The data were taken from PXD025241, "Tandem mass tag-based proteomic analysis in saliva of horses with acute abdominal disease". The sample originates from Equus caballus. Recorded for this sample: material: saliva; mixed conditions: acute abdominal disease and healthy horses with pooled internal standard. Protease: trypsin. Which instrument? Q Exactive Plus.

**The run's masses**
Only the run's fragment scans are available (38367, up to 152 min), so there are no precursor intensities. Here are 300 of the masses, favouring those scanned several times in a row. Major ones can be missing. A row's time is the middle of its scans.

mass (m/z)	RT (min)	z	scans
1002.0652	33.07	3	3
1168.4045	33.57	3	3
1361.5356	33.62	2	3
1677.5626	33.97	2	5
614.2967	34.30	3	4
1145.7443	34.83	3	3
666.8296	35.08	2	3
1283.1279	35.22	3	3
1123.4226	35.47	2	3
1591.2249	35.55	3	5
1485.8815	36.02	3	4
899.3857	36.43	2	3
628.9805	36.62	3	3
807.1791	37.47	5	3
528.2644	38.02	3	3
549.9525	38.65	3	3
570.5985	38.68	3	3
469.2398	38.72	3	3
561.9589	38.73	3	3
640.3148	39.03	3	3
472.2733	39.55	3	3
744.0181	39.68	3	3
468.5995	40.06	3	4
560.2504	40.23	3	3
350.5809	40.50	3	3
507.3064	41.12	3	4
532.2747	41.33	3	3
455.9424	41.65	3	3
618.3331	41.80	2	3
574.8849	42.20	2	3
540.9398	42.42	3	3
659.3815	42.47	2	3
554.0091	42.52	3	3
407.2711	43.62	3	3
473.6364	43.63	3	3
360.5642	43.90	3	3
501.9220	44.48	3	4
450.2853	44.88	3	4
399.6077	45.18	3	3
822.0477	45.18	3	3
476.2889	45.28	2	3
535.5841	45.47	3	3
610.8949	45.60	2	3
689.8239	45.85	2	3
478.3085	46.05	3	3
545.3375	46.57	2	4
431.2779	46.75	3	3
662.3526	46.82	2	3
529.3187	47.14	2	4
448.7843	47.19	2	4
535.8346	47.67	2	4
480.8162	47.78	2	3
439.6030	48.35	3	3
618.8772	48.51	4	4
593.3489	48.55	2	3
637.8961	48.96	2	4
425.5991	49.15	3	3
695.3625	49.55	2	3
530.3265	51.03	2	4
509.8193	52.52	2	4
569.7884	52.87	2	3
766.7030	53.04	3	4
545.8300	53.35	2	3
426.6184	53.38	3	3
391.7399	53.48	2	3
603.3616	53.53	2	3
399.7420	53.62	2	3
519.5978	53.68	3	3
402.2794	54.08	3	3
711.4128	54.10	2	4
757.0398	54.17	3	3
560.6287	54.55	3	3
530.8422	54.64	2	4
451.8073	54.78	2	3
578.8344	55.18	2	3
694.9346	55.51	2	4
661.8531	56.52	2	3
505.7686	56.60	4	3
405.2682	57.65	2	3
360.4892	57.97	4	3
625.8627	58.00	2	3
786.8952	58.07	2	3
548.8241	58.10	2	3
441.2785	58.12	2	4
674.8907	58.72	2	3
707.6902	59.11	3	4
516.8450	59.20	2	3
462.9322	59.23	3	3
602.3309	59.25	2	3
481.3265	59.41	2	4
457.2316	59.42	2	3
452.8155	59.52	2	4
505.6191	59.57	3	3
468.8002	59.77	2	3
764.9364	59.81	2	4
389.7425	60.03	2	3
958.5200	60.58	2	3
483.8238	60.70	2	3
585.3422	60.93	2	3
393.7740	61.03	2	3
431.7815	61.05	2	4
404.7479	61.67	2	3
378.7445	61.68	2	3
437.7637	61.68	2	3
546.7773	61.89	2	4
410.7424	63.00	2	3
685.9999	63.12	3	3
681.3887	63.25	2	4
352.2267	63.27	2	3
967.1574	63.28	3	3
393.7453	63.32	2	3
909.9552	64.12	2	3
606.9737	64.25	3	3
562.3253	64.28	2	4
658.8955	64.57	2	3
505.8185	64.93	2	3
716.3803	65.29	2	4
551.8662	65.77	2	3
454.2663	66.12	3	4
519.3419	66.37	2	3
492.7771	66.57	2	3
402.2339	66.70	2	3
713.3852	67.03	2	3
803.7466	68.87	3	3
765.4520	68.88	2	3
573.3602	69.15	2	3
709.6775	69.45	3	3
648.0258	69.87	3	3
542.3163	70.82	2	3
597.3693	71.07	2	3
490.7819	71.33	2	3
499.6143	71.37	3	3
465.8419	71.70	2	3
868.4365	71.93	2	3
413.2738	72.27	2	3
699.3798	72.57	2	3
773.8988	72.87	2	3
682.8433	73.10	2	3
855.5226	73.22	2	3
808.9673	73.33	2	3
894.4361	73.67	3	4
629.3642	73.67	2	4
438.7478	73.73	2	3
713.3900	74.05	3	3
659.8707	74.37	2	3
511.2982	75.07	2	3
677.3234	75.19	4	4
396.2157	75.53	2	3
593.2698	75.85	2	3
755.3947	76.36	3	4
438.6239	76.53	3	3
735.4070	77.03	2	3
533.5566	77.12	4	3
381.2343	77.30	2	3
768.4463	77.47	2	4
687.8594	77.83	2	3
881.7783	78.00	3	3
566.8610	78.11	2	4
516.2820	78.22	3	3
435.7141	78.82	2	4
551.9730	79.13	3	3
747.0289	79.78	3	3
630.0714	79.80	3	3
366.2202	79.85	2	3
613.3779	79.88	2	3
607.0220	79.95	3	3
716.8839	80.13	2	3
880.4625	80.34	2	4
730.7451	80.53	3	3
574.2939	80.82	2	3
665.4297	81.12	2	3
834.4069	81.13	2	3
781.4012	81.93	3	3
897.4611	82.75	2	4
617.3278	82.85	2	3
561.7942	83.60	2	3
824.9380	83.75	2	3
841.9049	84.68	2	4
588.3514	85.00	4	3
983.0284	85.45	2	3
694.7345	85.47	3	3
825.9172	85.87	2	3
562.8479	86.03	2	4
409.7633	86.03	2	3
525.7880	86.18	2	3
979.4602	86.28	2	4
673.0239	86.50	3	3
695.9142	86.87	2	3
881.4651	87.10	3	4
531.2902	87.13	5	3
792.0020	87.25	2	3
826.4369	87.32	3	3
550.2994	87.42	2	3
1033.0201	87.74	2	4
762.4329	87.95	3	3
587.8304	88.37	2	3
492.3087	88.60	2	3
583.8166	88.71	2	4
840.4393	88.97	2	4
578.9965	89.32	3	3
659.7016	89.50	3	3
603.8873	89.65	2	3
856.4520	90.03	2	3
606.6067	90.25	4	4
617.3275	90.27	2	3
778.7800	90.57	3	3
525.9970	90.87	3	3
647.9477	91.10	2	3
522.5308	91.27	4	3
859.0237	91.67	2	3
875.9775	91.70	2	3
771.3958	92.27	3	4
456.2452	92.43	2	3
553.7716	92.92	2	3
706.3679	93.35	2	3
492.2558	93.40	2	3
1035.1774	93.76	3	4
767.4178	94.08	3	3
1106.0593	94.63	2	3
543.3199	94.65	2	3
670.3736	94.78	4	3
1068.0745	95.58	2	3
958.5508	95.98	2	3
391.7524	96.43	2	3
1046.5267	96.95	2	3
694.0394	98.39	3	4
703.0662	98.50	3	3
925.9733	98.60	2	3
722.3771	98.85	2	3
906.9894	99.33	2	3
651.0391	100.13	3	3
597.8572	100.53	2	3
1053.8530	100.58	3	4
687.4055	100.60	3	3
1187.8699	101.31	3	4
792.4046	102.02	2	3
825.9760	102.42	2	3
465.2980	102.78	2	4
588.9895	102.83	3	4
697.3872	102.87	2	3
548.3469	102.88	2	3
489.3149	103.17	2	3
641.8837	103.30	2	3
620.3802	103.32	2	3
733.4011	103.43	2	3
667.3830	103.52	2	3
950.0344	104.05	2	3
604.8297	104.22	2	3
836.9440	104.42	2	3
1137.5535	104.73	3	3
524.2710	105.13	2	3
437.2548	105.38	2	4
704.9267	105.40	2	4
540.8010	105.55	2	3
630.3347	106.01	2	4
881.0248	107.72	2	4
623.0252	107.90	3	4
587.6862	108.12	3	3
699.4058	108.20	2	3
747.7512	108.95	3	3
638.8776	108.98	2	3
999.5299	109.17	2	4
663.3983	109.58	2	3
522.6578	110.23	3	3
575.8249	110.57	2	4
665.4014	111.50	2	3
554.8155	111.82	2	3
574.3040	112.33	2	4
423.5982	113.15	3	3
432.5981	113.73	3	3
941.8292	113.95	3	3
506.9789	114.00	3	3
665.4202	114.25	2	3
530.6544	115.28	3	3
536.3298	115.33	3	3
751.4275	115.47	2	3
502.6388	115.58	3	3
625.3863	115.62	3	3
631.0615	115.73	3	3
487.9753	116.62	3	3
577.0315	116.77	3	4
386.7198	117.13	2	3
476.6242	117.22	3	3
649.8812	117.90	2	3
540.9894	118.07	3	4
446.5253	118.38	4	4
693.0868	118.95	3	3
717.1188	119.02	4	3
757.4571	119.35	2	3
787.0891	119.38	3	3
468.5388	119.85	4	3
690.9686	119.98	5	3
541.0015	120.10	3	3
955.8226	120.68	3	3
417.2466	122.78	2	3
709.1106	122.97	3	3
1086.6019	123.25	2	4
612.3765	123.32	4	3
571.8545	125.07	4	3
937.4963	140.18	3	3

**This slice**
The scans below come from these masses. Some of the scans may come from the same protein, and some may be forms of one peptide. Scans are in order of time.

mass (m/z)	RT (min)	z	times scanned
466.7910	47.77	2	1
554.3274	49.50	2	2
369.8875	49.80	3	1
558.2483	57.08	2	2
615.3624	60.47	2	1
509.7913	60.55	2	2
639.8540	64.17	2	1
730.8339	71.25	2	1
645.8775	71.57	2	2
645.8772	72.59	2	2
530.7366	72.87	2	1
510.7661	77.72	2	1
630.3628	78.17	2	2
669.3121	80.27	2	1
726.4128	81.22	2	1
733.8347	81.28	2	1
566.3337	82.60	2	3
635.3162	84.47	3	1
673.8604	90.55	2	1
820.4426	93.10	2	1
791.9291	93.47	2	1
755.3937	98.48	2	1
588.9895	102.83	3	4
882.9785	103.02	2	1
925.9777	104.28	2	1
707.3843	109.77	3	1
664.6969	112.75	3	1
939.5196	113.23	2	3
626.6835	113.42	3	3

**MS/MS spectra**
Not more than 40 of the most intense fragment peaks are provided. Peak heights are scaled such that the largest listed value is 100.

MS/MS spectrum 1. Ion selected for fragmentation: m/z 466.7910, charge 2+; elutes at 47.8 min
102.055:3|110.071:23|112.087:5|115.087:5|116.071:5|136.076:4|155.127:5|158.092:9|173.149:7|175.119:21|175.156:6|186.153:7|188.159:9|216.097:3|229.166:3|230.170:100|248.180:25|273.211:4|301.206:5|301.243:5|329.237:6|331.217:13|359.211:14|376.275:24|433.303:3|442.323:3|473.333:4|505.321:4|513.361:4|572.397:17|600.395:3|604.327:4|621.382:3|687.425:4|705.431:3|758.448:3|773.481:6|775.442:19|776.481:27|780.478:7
Annotation: 112.087 -> R-NH3 immonium | 158.092 -> y1-NH3 | 175.119 -> y1 | 230.170 -> whole tag | 301.243 -> a1 | 329.237 -> b1 | 442.323 -> b2 | 513.361 -> b3 | 572.397 -> a4 | 600.395 -> b4 | 687.425 -> b5
Peptide call: (+229.16)-VLASSAR
Confidence: highly likely
Other candidates: none
Source protein: Albumin (ALB, P02769, Bos taurus), a common contaminant

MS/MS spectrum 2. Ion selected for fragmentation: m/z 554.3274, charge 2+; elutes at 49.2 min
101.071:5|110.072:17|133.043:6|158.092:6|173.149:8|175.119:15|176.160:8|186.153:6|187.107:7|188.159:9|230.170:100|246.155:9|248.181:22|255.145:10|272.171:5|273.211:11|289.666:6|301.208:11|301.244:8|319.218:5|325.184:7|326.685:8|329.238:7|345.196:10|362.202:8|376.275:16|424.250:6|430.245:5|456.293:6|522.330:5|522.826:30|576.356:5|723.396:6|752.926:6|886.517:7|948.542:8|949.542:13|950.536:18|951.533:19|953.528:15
Annotation: 110.072 -> H immonium | 158.092 -> y1-NH3 | 175.119 -> y1 | 230.170 -> whole tag | 255.145 -> y2-NH3 | 272.171 -> y2 | 301.244 -> a1 | 326.685 -> b4^2 | 329.238 -> b1 | 362.202 -> b5^2 | 456.293 -> y4 | 723.396 -> b5
Peptide call: (+229.16)-VGHEALPR
Confidence: almost certain
Other candidates: none
Source protein: Ig-like domain-containing protein (H9GZV1)

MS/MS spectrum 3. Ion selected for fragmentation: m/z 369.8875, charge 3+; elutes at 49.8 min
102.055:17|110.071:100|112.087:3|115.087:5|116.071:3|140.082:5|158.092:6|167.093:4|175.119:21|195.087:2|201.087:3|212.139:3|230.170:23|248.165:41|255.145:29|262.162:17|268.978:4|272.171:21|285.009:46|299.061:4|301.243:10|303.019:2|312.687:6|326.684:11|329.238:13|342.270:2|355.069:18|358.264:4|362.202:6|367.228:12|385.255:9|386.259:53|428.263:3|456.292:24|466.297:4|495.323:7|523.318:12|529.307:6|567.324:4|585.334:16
Same neutral mass as scan 2, at another charge. The peaks in common include that scan's b1, b4^2, b5^2, y1, y2 and y4.
Annotation: 102.055 -> E immonium | 110.071 -> H immonium | 112.087 -> R-NH3 immonium | 158.092 -> y1-NH3 | 167.093 -> int GH-CO | 175.119 -> y1 | 195.087 -> int GH | 201.087 -> int EA | 230.170 -> whole tag | 255.145 -> y2-NH3 | 262.162 -> b3^2 | 272.171 -> y2 | 301.243 -> a1 | 326.684 -> b4^2 | 329.238 -> b1 | 358.264 -> a2 | 362.202 -> b5^2 | 385.255 -> y3 | 386.259 -> b2 | 456.292 -> y4 | 495.323 -> a3 | 523.318 -> b3 | 567.324 -> y5-H2O | 585.334 -> y5
Peptide call: (+229.16)-VGHEALPR
Confidence: almost certain
Other candidates: none
Source protein: Ig-like domain-containing protein (H9GZV1)

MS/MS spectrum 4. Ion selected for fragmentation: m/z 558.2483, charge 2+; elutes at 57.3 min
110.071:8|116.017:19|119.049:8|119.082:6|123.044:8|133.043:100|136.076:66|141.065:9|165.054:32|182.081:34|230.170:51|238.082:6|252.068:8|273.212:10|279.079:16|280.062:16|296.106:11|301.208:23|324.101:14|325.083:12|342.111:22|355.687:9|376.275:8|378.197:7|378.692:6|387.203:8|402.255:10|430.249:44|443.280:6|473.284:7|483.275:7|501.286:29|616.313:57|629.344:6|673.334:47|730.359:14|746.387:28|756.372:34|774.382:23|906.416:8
Annotation: 133.043 -> C(cam) immonium | 136.076 -> Y immonium | 182.081 -> y1 | 230.170 -> whole tag | 273.212 -> a1 | 301.208 -> b1 | 324.101 -> y2-H2O | 342.111 -> y2 | 402.255 -> a2 | 430.249 -> b2 | 483.275 -> b3-H2O | 501.286 -> b3 | 616.313 -> b4 | 673.334 -> b5 | 746.387 -> a6 | 756.372 -> b6-H2O | 774.382 -> b6
Peptide call: (+229.16)-AEADGTC(+57.02)Y
Confidence: almost certain
Other candidates: none
Source protein: Ig-like domain-containing protein (H9GZV1)

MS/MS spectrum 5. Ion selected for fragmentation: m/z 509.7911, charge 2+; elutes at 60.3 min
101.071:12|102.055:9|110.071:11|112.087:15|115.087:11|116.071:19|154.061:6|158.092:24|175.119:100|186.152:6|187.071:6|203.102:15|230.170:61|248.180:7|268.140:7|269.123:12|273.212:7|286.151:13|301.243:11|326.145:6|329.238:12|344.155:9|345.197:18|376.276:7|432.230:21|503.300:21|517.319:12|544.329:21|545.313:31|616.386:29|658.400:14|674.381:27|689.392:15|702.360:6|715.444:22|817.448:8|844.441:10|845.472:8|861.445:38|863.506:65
Annotation: 102.055 -> E immonium | 112.087 -> R-NH3 immonium | 158.092 -> y1-NH3 | 175.119 -> y1 | 230.170 -> whole tag | 286.151 -> y2-H2O | 344.155 -> y3-NH3 | 345.197 -> b1 | 432.230 -> b2 | 517.319 -> a3 | 545.313 -> b3 | 658.400 -> b4 | 674.381 -> y6
Peptide call: (+229.16)-DSILGER
Confidence: about even
Other candidates: (+229.16)-DSLLGER - about even
Source protein: IF rod domain-containing protein (F7D281)

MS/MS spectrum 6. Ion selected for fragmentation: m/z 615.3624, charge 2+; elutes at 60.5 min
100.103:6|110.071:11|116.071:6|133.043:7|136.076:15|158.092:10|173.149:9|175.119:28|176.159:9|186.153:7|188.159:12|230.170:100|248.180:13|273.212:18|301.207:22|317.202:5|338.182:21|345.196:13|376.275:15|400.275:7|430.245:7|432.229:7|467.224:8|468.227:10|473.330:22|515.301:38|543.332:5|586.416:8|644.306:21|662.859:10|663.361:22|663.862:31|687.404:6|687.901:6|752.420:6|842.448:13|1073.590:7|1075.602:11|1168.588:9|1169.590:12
Annotation: 230.170 -> whole tag | 317.202 -> a1 | 345.196 -> b1 | 376.275 -> y1 | 432.229 -> b2 | 473.330 -> y2 | 586.416 -> y3 | 644.306 -> b4
Peptide call: (+229.16)-DSPDLPK(+229.16)
Confidence: almost certain
Other candidates: none
Source protein: Albumin (ALB, P02769, Bos taurus), a common contaminant

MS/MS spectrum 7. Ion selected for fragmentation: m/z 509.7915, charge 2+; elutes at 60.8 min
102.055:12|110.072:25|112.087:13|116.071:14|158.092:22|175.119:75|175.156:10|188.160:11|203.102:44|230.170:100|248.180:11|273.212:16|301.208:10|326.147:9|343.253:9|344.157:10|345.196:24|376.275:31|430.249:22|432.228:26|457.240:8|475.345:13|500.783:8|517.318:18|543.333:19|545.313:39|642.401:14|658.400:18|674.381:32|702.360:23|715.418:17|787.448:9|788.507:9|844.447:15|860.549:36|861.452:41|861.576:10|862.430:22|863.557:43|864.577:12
Annotation: 102.055 -> E immonium | 112.087 -> R-NH3 immonium | 158.092 -> y1-NH3 | 175.119 -> y1 | 230.170 -> whole tag | 344.157 -> y3-NH3 | 345.196 -> b1 | 432.228 -> b2 | 457.240 -> y4-NH3 | 500.783 -> precursor-H2O^2 | 517.318 -> a3 | 545.313 -> b3 | 658.400 -> b4 | 674.381 -> y6 | 715.418 -> b5
Peptide call: (+229.16)-DSILGER
Confidence: about even
Other candidates: (+229.16)-DSLLGER - about even
Source protein: IF rod domain-containing protein (F7D281)

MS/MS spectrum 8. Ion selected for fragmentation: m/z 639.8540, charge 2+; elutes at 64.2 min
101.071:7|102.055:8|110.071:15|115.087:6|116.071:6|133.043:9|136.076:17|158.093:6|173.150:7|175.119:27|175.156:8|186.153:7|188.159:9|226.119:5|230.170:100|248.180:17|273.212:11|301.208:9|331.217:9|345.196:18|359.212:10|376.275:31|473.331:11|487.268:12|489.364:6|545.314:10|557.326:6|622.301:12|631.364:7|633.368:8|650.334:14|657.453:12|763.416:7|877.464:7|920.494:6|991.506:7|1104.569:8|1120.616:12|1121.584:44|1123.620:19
Annotation: 101.071 -> Q immonium | 102.055 -> E immonium | 136.076 -> Y immonium | 158.093 -> y1-NH3 | 175.119 -> y1 | 230.170 -> whole tag | 331.217 -> a1 | 359.212 -> b1 | 487.268 -> b2 | 650.334 -> b3 | 763.416 -> b4 | 877.464 -> b5 | 920.494 -> y7 | 991.506 -> b6 | 1104.569 -> b7
Peptide call: (+229.16)-EQYINNLR
Confidence: almost certain
Other candidates: none
Source protein: IF rod domain-containing protein (F7D281)

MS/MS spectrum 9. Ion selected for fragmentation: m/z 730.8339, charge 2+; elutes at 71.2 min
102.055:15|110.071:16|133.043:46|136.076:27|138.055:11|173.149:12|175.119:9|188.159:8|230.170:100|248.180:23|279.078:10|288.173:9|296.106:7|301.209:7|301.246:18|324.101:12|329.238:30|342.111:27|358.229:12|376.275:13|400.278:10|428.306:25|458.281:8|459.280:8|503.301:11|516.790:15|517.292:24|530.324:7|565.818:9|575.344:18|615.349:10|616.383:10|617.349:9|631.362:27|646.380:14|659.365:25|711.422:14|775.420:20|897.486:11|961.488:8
Compared with scan 4, this peptide measures about 345.17 Da heavier. Shared peaks include scan 4's y2. Shifted by that mass: scan 4's b1 to 646.380 (b4 here), b2 to 775.420 (b5 here), b4 to 961.488 (b7 here).
Annotation: 102.055 -> E immonium | 133.043 -> C(cam) immonium | 136.076 -> Y immonium | 230.170 -> whole tag | 301.246 -> a1 | 324.101 -> y2-H2O | 329.238 -> b1 | 342.111 -> y2 | 428.306 -> b2 | 575.344 -> b3 | 646.380 -> b4 | 711.422 -> b5-CH4SO | 775.420 -> b5 | 897.486 -> b7-CH4SO | 961.488 -> b7
Peptide call: (+229.16)-VVM(+15.99)AEADGTC(+57.02)Y
Confidence: almost certain
Other candidates: none
Source protein: Ig-like domain-containing protein (H9GZV1)

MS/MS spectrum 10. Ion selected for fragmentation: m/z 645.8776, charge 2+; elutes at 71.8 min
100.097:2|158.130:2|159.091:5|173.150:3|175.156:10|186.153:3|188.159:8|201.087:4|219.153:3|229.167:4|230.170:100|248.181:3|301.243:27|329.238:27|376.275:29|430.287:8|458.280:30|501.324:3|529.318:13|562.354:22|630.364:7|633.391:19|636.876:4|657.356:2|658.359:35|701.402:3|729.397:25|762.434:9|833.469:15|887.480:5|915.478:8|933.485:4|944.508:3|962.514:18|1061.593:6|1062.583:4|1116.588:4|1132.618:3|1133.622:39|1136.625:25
Annotation: 159.091 -> W immonium | 201.087 -> int EA | 230.170 -> whole tag | 301.243 -> a1 | 329.238 -> b1 | 376.275 -> y1 | 430.287 -> a2 | 458.280 -> b2 | 501.324 -> a3 | 529.318 -> b3 | 562.354 -> y2 | 630.364 -> a4 | 633.391 -> y3 | 636.876 -> precursor-H2O^2 | 658.359 -> b4 | 701.402 -> a5 | 729.397 -> b5 | 762.434 -> y4 | 833.469 -> y5 | 887.480 -> a6 | 915.478 -> b6 | 944.508 -> y6-H2O | 962.514 -> y6
Peptide call: (+229.16)-VEAEAWK(+229.16)
Confidence: highly likely
Other candidates: none
Source protein: Ig-like domain-containing protein (H9GZV1)

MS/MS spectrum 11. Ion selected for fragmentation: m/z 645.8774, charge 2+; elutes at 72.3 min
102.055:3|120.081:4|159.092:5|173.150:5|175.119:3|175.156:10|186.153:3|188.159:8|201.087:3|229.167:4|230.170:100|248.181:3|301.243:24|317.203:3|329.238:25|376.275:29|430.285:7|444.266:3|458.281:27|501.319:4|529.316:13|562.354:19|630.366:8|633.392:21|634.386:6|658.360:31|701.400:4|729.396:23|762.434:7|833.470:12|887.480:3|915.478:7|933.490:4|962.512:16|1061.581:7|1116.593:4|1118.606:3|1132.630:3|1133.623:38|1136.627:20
Same precursor as scan 10. Recurring here: scan 10's b5, b6, y1, y2, y3, y4, y5 and y6.
Annotation: 102.055 -> E immonium | 159.092 -> W immonium | 201.087 -> int EA | 230.170 -> whole tag | 301.243 -> a1 | 329.238 -> b1 | 376.275 -> y1 | 430.285 -> a2 | 458.281 -> b2 | 501.319 -> a3 | 529.316 -> b3 | 562.354 -> y2 | 630.366 -> a4 | 633.392 -> y3 | 658.360 -> b4 | 701.400 -> a5 | 729.396 -> b5 | 762.434 -> y4 | 833.470 -> y5 | 887.480 -> a6 | 915.478 -> b6 | 962.512 -> y6
Peptide call: (+229.16)-VEAEAWK(+229.16)
Confidence: almost certain
Other candidates: none
Source protein: Ig-like domain-containing protein (H9GZV1)

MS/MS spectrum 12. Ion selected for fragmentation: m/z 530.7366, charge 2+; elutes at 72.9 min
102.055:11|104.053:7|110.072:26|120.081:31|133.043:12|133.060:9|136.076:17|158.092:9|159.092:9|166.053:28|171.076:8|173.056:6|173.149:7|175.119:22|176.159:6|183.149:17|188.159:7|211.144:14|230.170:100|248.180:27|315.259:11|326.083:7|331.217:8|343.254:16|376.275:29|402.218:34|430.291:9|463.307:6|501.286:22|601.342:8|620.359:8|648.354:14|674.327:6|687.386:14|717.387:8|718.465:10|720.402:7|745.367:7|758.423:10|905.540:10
Annotation: 102.055 -> y1-CH4SO | 104.053 -> M immonium | 120.081 -> F immonium | 133.043 -> C(cam) immonium | 166.053 -> y1 | 230.170 -> whole tag | 326.083 -> y2 | 402.218 -> b2 | 501.286 -> b3 | 620.359 -> a4 | 648.354 -> b4
Peptide call: (+229.16)-GDVFSC(+57.02)M(+15.99)
Confidence: almost certain
Other candidates: none
Source protein: Ig-like domain-containing protein (H9GZV1)

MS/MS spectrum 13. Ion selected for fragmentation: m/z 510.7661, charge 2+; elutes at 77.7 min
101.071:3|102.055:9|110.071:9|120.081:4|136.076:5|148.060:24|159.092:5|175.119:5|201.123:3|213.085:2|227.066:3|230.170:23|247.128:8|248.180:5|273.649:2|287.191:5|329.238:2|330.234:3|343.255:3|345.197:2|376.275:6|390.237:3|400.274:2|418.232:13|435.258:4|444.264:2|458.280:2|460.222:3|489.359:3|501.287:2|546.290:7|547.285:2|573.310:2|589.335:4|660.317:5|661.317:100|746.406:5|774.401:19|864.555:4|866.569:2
Annotation: 101.071 -> Q immonium | 102.055 -> E immonium | 148.060 -> y1 | 230.170 -> whole tag | 247.128 -> y2 | 287.191 -> b1 | 390.237 -> a2 | 418.232 -> b2 | 546.290 -> b3 | 661.317 -> b4 | 746.406 -> a5 | 774.401 -> b5
Peptide call: (+229.16)-GMQDLVE
Confidence: almost certain
Other candidates: none
Source protein: IF rod domain-containing protein (F7D281)

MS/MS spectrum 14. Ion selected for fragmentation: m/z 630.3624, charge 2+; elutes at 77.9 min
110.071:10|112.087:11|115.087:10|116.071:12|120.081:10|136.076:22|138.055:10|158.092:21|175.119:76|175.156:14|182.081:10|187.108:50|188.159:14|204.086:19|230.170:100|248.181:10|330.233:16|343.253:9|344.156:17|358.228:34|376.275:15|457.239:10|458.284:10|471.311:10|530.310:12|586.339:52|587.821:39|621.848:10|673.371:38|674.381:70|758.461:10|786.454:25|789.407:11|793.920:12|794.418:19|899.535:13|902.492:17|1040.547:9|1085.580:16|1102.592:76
Annotation: 112.087 -> R-NH3 immonium | 158.092 -> y1-NH3 | 175.119 -> y1 | 230.170 -> whole tag | 330.233 -> a1 | 344.156 -> y3-NH3 | 358.228 -> b1 | 457.239 -> y4-NH3 | 471.311 -> b2 | 586.339 -> b3 | 621.848 -> precursor-NH3^2 | 673.371 -> b4 | 674.381 -> y6 | 758.461 -> a5 | 786.454 -> b5 | 789.407 -> y7 | 899.535 -> b6 | 902.492 -> y8
Peptide call: (+229.16)-QLDSILGER
Confidence: more likely than not
Other candidates: (+229.16)-QLDSLLGER - less likely
Source protein: IF rod domain-containing protein (F7D281)

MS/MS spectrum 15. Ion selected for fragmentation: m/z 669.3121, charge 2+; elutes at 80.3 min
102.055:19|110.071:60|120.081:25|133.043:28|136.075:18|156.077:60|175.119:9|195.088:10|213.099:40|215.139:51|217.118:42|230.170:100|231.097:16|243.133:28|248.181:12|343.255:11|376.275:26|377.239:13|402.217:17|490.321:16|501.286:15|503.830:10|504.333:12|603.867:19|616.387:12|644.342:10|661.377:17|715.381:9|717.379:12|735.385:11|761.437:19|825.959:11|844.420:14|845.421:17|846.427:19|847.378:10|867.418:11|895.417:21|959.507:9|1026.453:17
Annotation: 110.071 -> H immonium | 120.081 -> F immonium | 133.043 -> C(cam) immonium | 156.077 -> y1 | 195.088 -> y2-H2O | 213.099 -> y2 | 230.170 -> whole tag | 402.217 -> b2 | 501.286 -> b3 | 717.379 -> b5-H2O | 735.385 -> b5 | 867.418 -> a6 | 895.417 -> b6 | 1026.453 -> b7
Peptide call: (+229.16)-GDVFSC(+57.02)MVGH
Confidence: almost certain
Other candidates: none
Source protein: Ig-like domain-containing protein (H9GZV1)

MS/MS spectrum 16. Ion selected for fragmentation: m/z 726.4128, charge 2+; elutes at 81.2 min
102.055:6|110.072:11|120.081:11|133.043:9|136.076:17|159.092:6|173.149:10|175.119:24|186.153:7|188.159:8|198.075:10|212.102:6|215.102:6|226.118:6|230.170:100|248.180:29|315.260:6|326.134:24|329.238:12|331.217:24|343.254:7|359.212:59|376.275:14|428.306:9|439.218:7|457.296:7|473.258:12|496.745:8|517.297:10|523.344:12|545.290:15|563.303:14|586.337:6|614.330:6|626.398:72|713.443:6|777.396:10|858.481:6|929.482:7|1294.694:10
Annotation: 102.055 -> E immonium | 120.081 -> F immonium | 230.170 -> whole tag | 376.275 -> y1 | 473.258 -> b2 | 523.344 -> y2 | 586.337 -> b3 | 929.482 -> b6
Peptide call: (+229.16)-QDLVEDFK(+229.16)
Confidence: about even
Other candidates: none
Source protein: IF rod domain-containing protein (F7D281), if the peptide is right

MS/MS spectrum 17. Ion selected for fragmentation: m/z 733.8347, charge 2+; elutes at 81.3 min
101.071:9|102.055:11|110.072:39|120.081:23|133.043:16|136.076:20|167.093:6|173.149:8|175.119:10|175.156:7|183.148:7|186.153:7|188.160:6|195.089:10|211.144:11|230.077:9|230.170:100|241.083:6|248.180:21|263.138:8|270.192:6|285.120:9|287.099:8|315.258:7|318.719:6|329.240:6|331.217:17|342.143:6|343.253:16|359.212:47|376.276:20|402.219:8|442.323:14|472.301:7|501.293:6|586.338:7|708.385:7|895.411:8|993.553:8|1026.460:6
Relative to scan 15, this peptide measures about 129.05 Da heavier. The peaks in common include that scan's b2, b3, b6 and b7. Shifted by that mass: that scan's y1 to 285.120 (y2 here), y2 to 342.143 (y3 here).
Annotation: 102.055 -> E immonium | 110.072 -> H immonium | 120.081 -> F immonium | 133.043 -> C(cam) immonium | 230.170 -> whole tag | 285.120 -> y2 | 342.143 -> y3 | 402.219 -> b2 | 501.293 -> b3 | 895.411 -> b6 | 1026.460 -> b7
Peptide call: (+229.16)-GDVFSC(+57.02)MVGHE
Confidence: more likely than not
Other candidates: none
Source protein: Ig-like domain-containing protein (H9GZV1), if the peptide is right

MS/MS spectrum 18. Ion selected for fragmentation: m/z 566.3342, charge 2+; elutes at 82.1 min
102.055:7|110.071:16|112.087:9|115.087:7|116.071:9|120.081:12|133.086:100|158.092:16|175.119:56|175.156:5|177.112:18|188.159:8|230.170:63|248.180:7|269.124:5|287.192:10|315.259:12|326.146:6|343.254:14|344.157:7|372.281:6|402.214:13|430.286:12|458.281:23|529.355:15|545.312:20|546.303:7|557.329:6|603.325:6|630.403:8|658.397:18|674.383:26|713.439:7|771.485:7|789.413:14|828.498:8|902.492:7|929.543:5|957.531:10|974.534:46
Annotation: 102.055 -> E immonium | 112.087 -> R-NH3 immonium | 158.092 -> y1-NH3 | 175.119 -> y1 | 230.170 -> whole tag | 315.259 -> a1 | 343.254 -> b1 | 344.157 -> y3-NH3 | 430.286 -> a2 | 458.281 -> b2 | 545.312 -> b3 | 557.329 -> precursor-H2O^2 | 630.403 -> a4 | 658.397 -> b4 | 674.383 -> y6 | 771.485 -> b5 | 789.413 -> y7 | 828.498 -> b6
Peptide call: (+229.16)-LDSILGER
Confidence: about even
Other candidates: (+229.16)-LDSLLGER - about even
Source protein: IF rod domain-containing protein (F7D281)

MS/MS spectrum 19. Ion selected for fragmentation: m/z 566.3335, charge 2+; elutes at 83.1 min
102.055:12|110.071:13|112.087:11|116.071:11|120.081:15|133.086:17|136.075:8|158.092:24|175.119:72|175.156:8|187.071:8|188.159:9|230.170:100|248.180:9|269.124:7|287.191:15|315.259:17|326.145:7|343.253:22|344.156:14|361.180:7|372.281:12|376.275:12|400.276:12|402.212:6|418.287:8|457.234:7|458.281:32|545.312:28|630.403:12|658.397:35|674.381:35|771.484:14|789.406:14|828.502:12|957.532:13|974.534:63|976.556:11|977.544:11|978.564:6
Annotation: 102.055 -> E immonium | 112.087 -> R-NH3 immonium | 158.092 -> y1-NH3 | 175.119 -> y1 | 187.071 -> int GE | 230.170 -> whole tag | 315.259 -> a1 | 343.253 -> b1 | 344.156 -> y3-NH3 | 361.180 -> y3 | 457.234 -> y4-NH3 | 458.281 -> b2 | 545.312 -> b3 | 630.403 -> a4 | 658.397 -> b4 | 674.381 -> y6 | 771.484 -> b5 | 789.406 -> y7 | 828.502 -> b6
Peptide call: (+229.16)-LDSILGER
Confidence: about even
Other candidates: (+229.16)-LDSLLGER - about even
Source protein: IF rod domain-containing protein (F7D281)

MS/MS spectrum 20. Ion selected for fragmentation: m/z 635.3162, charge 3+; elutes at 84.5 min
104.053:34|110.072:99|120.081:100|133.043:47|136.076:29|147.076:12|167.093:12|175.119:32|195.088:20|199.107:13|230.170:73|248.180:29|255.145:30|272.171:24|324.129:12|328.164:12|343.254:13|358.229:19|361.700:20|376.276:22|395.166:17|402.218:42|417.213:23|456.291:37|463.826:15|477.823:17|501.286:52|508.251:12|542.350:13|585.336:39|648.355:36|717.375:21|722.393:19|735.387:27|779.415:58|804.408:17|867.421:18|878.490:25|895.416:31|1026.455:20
Against scan 15, the neutral mass is about 566.32 Da heavier. Recurring here: that scan's b2, b3, b5, b6 and b7. Shifted by that mass: scan 15's y1 to 722.393 (y6 here), y2 to 779.415 (y7 here).
Annotation: 104.053 -> M immonium | 110.072 -> H immonium | 120.081 -> F immonium | 133.043 -> C(cam) immonium | 167.093 -> int GH-CO | 175.119 -> y1 | 195.088 -> int GH | 230.170 -> whole tag | 255.145 -> y2-NH3 | 272.171 -> y2 | 324.129 -> int GHE | 361.700 -> y6^2 | 395.166 -> int GHEA | 402.218 -> b2 | 456.291 -> y4 | 501.286 -> b3 | 585.336 -> y5 | 648.355 -> b4 | 717.375 -> b5-H2O | 722.393 -> y6 | 735.387 -> b5 | 779.415 -> y7 | 867.421 -> a6 | 878.490 -> y8 | 895.416 -> b6 | 1026.455 -> b7
Peptide call: (+229.16)-GDVFSC(+57.02)MVGHEALPR
Confidence: almost certain
Other candidates: none
Source protein: Ig-like domain-containing protein (H9GZV1)

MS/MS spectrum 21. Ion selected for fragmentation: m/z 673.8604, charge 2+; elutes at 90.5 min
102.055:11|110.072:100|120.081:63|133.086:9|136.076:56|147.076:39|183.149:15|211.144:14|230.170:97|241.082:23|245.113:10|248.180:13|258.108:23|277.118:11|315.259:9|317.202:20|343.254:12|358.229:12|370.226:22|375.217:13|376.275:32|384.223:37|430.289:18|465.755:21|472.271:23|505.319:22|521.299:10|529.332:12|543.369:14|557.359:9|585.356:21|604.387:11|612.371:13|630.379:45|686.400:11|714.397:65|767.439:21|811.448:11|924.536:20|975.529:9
Annotation: 102.055 -> E immonium | 120.081 -> F immonium | 147.076 -> y1 | 230.170 -> whole tag | 258.108 -> y2-H2O | 358.229 -> b1 | 472.271 -> b2 | 557.359 -> a3 | 585.356 -> b3 | 686.400 -> a4 | 714.397 -> b4 | 811.448 -> b5 | 924.536 -> b6
Peptide call: (+229.16)-QNLEPLFEQ
Confidence: almost certain
Other candidates: none
Source protein: IF rod domain-containing protein (F7D281)

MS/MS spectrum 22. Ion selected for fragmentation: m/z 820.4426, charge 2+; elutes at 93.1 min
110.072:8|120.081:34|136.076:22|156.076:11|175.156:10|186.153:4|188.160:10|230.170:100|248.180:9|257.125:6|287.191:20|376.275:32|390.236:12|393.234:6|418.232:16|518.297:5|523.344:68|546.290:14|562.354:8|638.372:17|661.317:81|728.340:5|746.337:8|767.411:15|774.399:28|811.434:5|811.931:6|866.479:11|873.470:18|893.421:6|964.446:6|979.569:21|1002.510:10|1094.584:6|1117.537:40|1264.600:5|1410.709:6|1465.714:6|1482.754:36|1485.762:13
Compared with scan 13, this peptide measures about 619.35 Da heavier. Recurring here: that scan's b1, b2, b3, b4 and b5. Moved by the same mass: that scan's y1 to 767.411 (y4 here), y2 to 866.479 (y5 here).
Annotation: 120.081 -> F immonium | 230.170 -> whole tag | 287.191 -> b1 | 376.275 -> y1 | 390.236 -> a2 | 418.232 -> b2 | 518.297 -> a3 | 523.344 -> y2 | 546.290 -> b3 | 638.372 -> y3 | 661.317 -> b4 | 767.411 -> y4 | 774.399 -> b5 | 811.434 -> precursor-H2O^2 | 811.931 -> precursor-NH3^2 | 866.479 -> y5 | 873.470 -> b6 | 979.569 -> y6 | 1002.510 -> b7 | 1094.584 -> y7 | 1117.537 -> b8 | 1264.600 -> b9
Peptide call: (+229.16)-GMQDLVEDFK(+229.16)
Confidence: almost certain
Other candidates: none
Source protein: IF rod domain-containing protein (F7D281)

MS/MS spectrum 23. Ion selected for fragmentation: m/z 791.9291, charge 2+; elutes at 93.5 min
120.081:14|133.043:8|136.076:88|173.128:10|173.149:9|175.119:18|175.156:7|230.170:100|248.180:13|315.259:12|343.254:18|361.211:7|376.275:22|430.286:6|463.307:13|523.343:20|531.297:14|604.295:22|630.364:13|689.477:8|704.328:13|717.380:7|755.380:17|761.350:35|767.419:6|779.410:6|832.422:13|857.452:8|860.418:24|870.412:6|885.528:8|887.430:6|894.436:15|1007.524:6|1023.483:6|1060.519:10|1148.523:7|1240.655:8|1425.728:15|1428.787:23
Relative to scan 22, the neutral mass is about 57.03 Da lighter. Shared peaks include scan 22's y1, y2 and y4. Shifted by that mass: that scan's b2 to 361.211 (b1 here), b4 to 604.295 (b3 here), b5 to 717.380 (b4 here), b8 to 1060.519 (b7 here).
Annotation: 120.081 -> F immonium | 230.170 -> whole tag | 361.211 -> b1 | 376.275 -> y1 | 523.343 -> y2 | 604.295 -> b3 | 717.380 -> b4 | 767.419 -> y4 | 1060.519 -> b7
Peptide call: (+229.16)-MQDLVEDFK(+229.16)
Confidence: almost certain
Other candidates: none
Source protein: IF rod domain-containing protein (F7D281)

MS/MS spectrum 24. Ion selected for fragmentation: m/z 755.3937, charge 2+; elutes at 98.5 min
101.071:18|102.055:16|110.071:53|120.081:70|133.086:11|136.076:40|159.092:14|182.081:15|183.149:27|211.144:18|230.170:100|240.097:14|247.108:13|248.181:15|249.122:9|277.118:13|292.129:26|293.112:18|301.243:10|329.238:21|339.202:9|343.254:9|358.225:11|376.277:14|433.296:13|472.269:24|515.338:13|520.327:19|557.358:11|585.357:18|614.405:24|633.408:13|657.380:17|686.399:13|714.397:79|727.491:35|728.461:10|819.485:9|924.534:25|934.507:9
Relative to scan 21, the neutral mass is about 163.07 Da heavier. Shared peaks include that scan's b1, b2, b3, b4 and b6.
Annotation: 101.071 -> Q immonium | 102.055 -> E immonium | 120.081 -> F immonium | 136.076 -> Y immonium | 182.081 -> y1 | 230.170 -> whole tag | 292.129 -> y2-H2O | 293.112 -> y2-NH3 | 358.225 -> b1 | 472.269 -> b2 | 557.358 -> a3 | 585.357 -> b3 | 686.399 -> a4 | 714.397 -> b4 | 924.534 -> b6
Peptide call: (+229.16)-QNLEPLFEQY
Confidence: almost certain
Other candidates: none
Source protein: IF rod domain-containing protein (F7D281)

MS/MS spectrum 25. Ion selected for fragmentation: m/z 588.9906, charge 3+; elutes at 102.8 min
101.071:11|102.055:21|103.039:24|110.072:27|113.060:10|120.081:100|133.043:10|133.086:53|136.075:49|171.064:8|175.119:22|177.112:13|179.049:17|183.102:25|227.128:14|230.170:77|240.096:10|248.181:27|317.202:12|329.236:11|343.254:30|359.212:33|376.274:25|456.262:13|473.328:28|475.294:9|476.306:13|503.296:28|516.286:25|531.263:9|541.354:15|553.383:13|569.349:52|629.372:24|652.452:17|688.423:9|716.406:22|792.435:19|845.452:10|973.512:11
Relative to scan 8, this peptide measures about 486.26 Da heavier. Shared peaks include that scan's b1 and y1. Shifted by that mass: scan 8's b2 to 973.512 (b6 here).
Annotation: 101.071 -> Q immonium | 102.055 -> E immonium | 120.081 -> F immonium | 136.075 -> Y immonium | 175.119 -> y1 | 230.170 -> whole tag | 359.212 -> b1 | 456.262 -> b2 | 516.286 -> y4 | 541.354 -> a3 | 569.349 -> b3 | 629.372 -> y5 | 688.423 -> a4 | 716.406 -> b4 | 792.435 -> y6 | 845.452 -> b5 | 973.512 -> b6
Peptide call: (+229.16)-EPLFEQYINNLR
Confidence: almost certain
Other candidates: none
Source protein: IF rod domain-containing protein (F7D281)

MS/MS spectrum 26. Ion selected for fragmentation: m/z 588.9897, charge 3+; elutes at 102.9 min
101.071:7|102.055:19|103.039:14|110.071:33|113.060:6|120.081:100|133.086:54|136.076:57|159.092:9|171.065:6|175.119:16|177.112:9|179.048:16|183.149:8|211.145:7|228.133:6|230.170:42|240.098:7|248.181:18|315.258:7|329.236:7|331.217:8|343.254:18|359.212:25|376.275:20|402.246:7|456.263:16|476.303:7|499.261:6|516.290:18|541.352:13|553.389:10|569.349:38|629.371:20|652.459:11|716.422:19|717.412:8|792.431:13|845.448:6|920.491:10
The same precursor as scan 25 and at about the same time. The peaks in common include that scan's b2, b3, b4, b5, y1, y4, y5 and y6.
Annotation: 101.071 -> Q immonium | 102.055 -> E immonium | 120.081 -> F immonium | 136.076 -> Y immonium | 175.119 -> y1 | 183.149 -> int PL-CO | 211.145 -> int PL | 228.133 -> int IN | 230.170 -> whole tag | 331.217 -> a1 | 359.212 -> b1 | 402.246 -> y3 | 456.263 -> b2 | 499.261 -> y4-NH3 | 516.290 -> y4 | 541.352 -> a3 | 569.349 -> b3 | 629.371 -> y5 | 716.422 -> b4 | 792.431 -> y6 | 845.448 -> b5 | 920.491 -> y7
Peptide call: (+229.16)-EPLFEQYINNLR
Confidence: almost certain
Other candidates: none
Source protein: IF rod domain-containing protein (F7D281)

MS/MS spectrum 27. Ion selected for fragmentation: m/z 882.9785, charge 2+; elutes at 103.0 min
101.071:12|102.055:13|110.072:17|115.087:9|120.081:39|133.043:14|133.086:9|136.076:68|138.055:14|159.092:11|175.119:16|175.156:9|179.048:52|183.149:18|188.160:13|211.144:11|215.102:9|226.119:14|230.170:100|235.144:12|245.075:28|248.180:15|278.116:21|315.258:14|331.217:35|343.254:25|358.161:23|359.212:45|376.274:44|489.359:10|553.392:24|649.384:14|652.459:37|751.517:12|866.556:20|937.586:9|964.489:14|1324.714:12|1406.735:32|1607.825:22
Annotation: -
Peptide call: no peptide assigned

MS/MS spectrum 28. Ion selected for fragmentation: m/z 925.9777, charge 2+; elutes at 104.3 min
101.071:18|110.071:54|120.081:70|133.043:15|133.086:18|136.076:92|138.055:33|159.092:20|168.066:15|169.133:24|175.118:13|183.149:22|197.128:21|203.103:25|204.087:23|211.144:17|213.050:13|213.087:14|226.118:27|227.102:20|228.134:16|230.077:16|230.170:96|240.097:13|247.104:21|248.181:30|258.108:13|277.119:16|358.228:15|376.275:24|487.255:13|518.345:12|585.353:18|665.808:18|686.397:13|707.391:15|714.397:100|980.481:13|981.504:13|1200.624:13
Against scan 24, this peptide measures about 341.17 Da heavier. Shared peaks include that scan's b1, b3 and b4.
Annotation: 101.071 -> Q immonium | 120.081 -> F immonium | 136.076 -> Y immonium | 230.077 -> y2-NH3 | 230.170 -> whole tag | 247.104 -> y2 | 358.228 -> b1 | 487.255 -> int EPLF | 585.353 -> b3 | 686.397 -> a4 | 714.397 -> b4
Peptide call: (+229.16)-QNLEPLFEQYINN
Confidence: more likely than not
Other candidates: none
Source protein: IF rod domain-containing protein (F7D281), if the peptide is right

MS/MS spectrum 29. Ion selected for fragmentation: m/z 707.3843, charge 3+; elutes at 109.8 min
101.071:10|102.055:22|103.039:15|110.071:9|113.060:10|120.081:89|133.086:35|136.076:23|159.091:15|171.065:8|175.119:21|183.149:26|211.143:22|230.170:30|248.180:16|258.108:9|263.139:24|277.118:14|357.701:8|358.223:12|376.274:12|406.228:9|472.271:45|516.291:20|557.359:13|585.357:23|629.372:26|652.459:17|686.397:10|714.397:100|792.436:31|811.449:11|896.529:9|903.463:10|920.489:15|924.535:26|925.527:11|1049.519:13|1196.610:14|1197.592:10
Against scan 25, the neutral mass is about 355.18 Da heavier. Shared peaks include scan 25's y1, y4, y5 and y6. Moved by the same mass: that scan's b1 to 714.397 (b4 here), b2 to 811.449 (b5 here), b3 to 924.535 (b6 here).
Annotation: 101.071 -> Q immonium | 102.055 -> E immonium | 120.081 -> F immonium | 136.076 -> Y immonium | 175.119 -> y1 | 183.149 -> int PL-CO | 211.143 -> int PL | 230.170 -> whole tag | 258.108 -> int EQ | 277.118 -> int FE | 358.223 -> b1 | 472.271 -> b2 | 516.291 -> y4 | 557.359 -> a3 | 585.357 -> b3 | 629.372 -> y5 | 714.397 -> b4 | 792.436 -> y6 | 811.449 -> b5 | 903.463 -> y7-NH3 | 920.489 -> y7 | 924.535 -> b6 | 1196.610 -> y9
Peptide call: (+229.16)-QNLEPLFEQYINNLR
Confidence: almost certain
Other candidates: none
Source protein: IF rod domain-containing protein (F7D281)

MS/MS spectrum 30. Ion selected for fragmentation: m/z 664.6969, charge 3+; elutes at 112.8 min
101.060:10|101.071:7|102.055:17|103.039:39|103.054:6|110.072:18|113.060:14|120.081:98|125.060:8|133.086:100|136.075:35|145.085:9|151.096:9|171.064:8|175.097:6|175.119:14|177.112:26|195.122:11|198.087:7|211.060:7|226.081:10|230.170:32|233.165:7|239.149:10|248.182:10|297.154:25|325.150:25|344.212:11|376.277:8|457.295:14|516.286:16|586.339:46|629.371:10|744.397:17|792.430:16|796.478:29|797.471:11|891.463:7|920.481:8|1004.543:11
Relative to scan 29, this peptide measures about 128.06 Da lighter. Shared peaks include scan 29's y1, y4, y5, y6 and y7. Moved by the same mass: scan 29's b2 to 344.212 (b1 here), b3 to 457.295 (b2 here), b4 to 586.339 (b3 here), b6 to 796.478 (b5 here).
Annotation: 101.071 -> Q immonium | 102.055 -> E immonium | 120.081 -> F immonium | 136.075 -> Y immonium | 175.119 -> y1 | 230.170 -> whole tag | 344.212 -> b1 | 457.295 -> b2 | 516.286 -> y4 | 586.339 -> b3 | 629.371 -> y5 | 792.430 -> y6 | 796.478 -> b5 | 920.481 -> y7
Peptide call: (+229.16)-NLEPLFEQYINNLR
Confidence: almost certain
Other candidates: none
Source protein: IF rod domain-containing protein (F7D281)

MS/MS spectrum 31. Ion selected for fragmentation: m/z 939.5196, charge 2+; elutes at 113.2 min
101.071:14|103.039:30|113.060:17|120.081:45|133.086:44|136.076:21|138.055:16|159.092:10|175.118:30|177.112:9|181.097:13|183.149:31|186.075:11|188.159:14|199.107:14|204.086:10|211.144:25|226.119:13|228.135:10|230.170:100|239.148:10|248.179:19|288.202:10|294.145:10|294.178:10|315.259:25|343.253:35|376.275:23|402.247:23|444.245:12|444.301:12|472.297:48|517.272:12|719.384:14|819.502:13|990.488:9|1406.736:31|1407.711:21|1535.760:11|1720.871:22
Relative to scan 26, the neutral mass is about 113.08 Da heavier. Shared peaks include that scan's y1 and y3. Shifted by that mass: scan 26's b1 to 472.297 (b2 here).
Annotation: 101.071 -> Q immonium | 120.081 -> F immonium | 136.076 -> Y immonium | 175.118 -> y1 | 230.170 -> whole tag | 288.202 -> y2 | 315.259 -> a1 | 343.253 -> b1 | 402.247 -> y3 | 444.301 -> a2 | 472.297 -> b2 | 1406.736 -> y11
Peptide call: (+229.16)-LEPLFEQYINNLR
Confidence: more likely than not
Other candidates: none
Source protein: IF rod domain-containing protein (F7D281), if the peptide is right

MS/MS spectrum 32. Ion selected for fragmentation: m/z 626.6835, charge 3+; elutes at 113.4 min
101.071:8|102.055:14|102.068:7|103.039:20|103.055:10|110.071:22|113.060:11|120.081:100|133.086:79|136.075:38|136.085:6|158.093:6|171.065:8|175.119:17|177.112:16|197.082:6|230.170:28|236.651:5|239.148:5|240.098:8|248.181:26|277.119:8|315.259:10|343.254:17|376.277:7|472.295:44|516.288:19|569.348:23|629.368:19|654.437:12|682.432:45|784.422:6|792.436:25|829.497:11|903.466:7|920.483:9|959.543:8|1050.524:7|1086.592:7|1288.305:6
Against scan 25, the neutral mass is about 113.08 Da heavier. The peaks in common include that scan's y1, y4, y5 and y6. Shifted by that mass: that scan's b1 to 472.295 (b2 here), b2 to 569.348 (b3 here), b3 to 682.432 (b4 here), b4 to 829.497 (b5 here), b6 to 1086.592 (b7 here).
Annotation: 101.071 -> Q immonium | 102.055 -> E immonium | 120.081 -> F immonium | 136.075 -> Y immonium | 158.093 -> y1-NH3 | 175.119 -> y1 | 230.170 -> whole tag | 277.119 -> int FE | 315.259 -> a1 | 343.254 -> b1 | 472.295 -> b2 | 516.288 -> y4 | 569.348 -> b3 | 629.368 -> y5 | 654.437 -> a4 | 682.432 -> b4 | 792.436 -> y6 | 829.497 -> b5 | 903.466 -> y7-NH3 | 920.483 -> y7 | 1086.592 -> b7
Peptide call: (+229.16)-LEPLFEQYINNLR
Confidence: almost certain
Other candidates: none
Source protein: IF rod domain-containing protein (F7D281)

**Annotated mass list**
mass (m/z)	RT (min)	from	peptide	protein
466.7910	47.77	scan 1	(+229.16)-VLASSAR	ALB of Bos taurus, a contaminant
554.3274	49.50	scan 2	(+229.16)-VGHEALPR	Ig-like domain-containing protein (H9GZV1)
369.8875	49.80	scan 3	(+229.16)-VGHEALPR	Ig-like domain-containing protein (H9GZV1)
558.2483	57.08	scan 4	(+229.16)-AEADGTC(+57.02)Y	Ig-like domain-containing protein (H9GZV1)
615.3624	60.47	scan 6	(+229.16)-DSPDLPK(+229.16)	ALB of Bos taurus, a contaminant
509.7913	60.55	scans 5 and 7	(+229.16)-DSILGER (I or L uncertain)	IF rod domain-containing protein (F7D281)
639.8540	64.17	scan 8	(+229.16)-EQYINNLR	IF rod domain-containing protein (F7D281)
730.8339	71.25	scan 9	(+229.16)-VVM(+15.99)AEADGTC(+57.02)Y	Ig-like domain-containing protein (H9GZV1)
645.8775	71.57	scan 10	(+229.16)-VEAEAWK(+229.16)	Ig-like domain-containing protein (H9GZV1)
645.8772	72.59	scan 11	(+229.16)-VEAEAWK(+229.16)	Ig-like domain-containing protein (H9GZV1)
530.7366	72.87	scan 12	(+229.16)-GDVFSC(+57.02)M(+15.99)	Ig-like domain-containing protein (H9GZV1)
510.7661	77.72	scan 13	(+229.16)-GMQDLVE	IF rod domain-containing protein (F7D281)
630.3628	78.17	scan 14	(+229.16)-QLDSILGER (I or L uncertain)	IF rod domain-containing protein (F7D281)
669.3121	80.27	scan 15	(+229.16)-GDVFSC(+57.02)MVGH	Ig-like domain-containing protein (H9GZV1)
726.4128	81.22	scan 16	(+229.16)-QDLVEDFK(+229.16) (uncertain)	IF rod domain-containing protein (F7D281), if the peptide is right
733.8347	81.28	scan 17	(+229.16)-GDVFSC(+57.02)MVGHE (uncertain)	Ig-like domain-containing protein (H9GZV1), if the peptide is right
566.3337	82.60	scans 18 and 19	(+229.16)-LDSILGER (I or L uncertain)	IF rod domain-containing protein (F7D281)
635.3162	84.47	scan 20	(+229.16)-GDVFSC(+57.02)MVGHEALPR	Ig-like domain-containing protein (H9GZV1)
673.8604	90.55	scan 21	(+229.16)-QNLEPLFEQ	IF rod domain-containing protein (F7D281)
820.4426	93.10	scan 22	(+229.16)-GMQDLVEDFK(+229.16)	IF rod domain-containing protein (F7D281)
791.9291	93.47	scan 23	(+229.16)-MQDLVEDFK(+229.16)	IF rod domain-containing protein (F7D281)
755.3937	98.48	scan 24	(+229.16)-QNLEPLFEQY	IF rod domain-containing protein (F7D281)
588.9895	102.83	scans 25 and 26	(+229.16)-EPLFEQYINNLR	IF rod domain-containing protein (F7D281)
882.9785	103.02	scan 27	no label	-
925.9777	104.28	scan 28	(+229.16)-QNLEPLFEQYINN (uncertain)	IF rod domain-containing protein (F7D281), if the peptide is right
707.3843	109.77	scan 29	(+229.16)-QNLEPLFEQYINNLR	IF rod domain-containing protein (F7D281)
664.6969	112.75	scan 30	(+229.16)-NLEPLFEQYINNLR	IF rod domain-containing protein (F7D281)
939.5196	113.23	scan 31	(+229.16)-LEPLFEQYINNLR (uncertain)	IF rod domain-containing protein (F7D281), if the peptide is right
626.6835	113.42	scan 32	(+229.16)-LEPLFEQYINNLR	IF rod domain-containing protein (F7D281)

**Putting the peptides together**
- Scans 1 and 6: 2 peptides of Albumin (ALB, P02769, Bos taurus), a common contaminant. These scans cover residues 132-138 and 212-218 of its 607 residues.
- Scans 2, 3, 4, 9, 10, 11, 12, 15 and 20: 7 peptides of Ig-like domain-containing protein (H9GZV1). These scans cover residues 309-315, 317-331 and 352-362 of its 362 residues. Scan 17 may belong here too.
- Scans 5, 7, 8, 13, 14, 18, 19, 21, 22, 23, 24, 25, 26, 29, 30 and 32: 13 peptides of IF rod domain-containing protein (F7D281). These scans cover residues 229-243, 245-253 and 262-271 of its 595 residues. Scans 16, 28 and 31 may belong here too.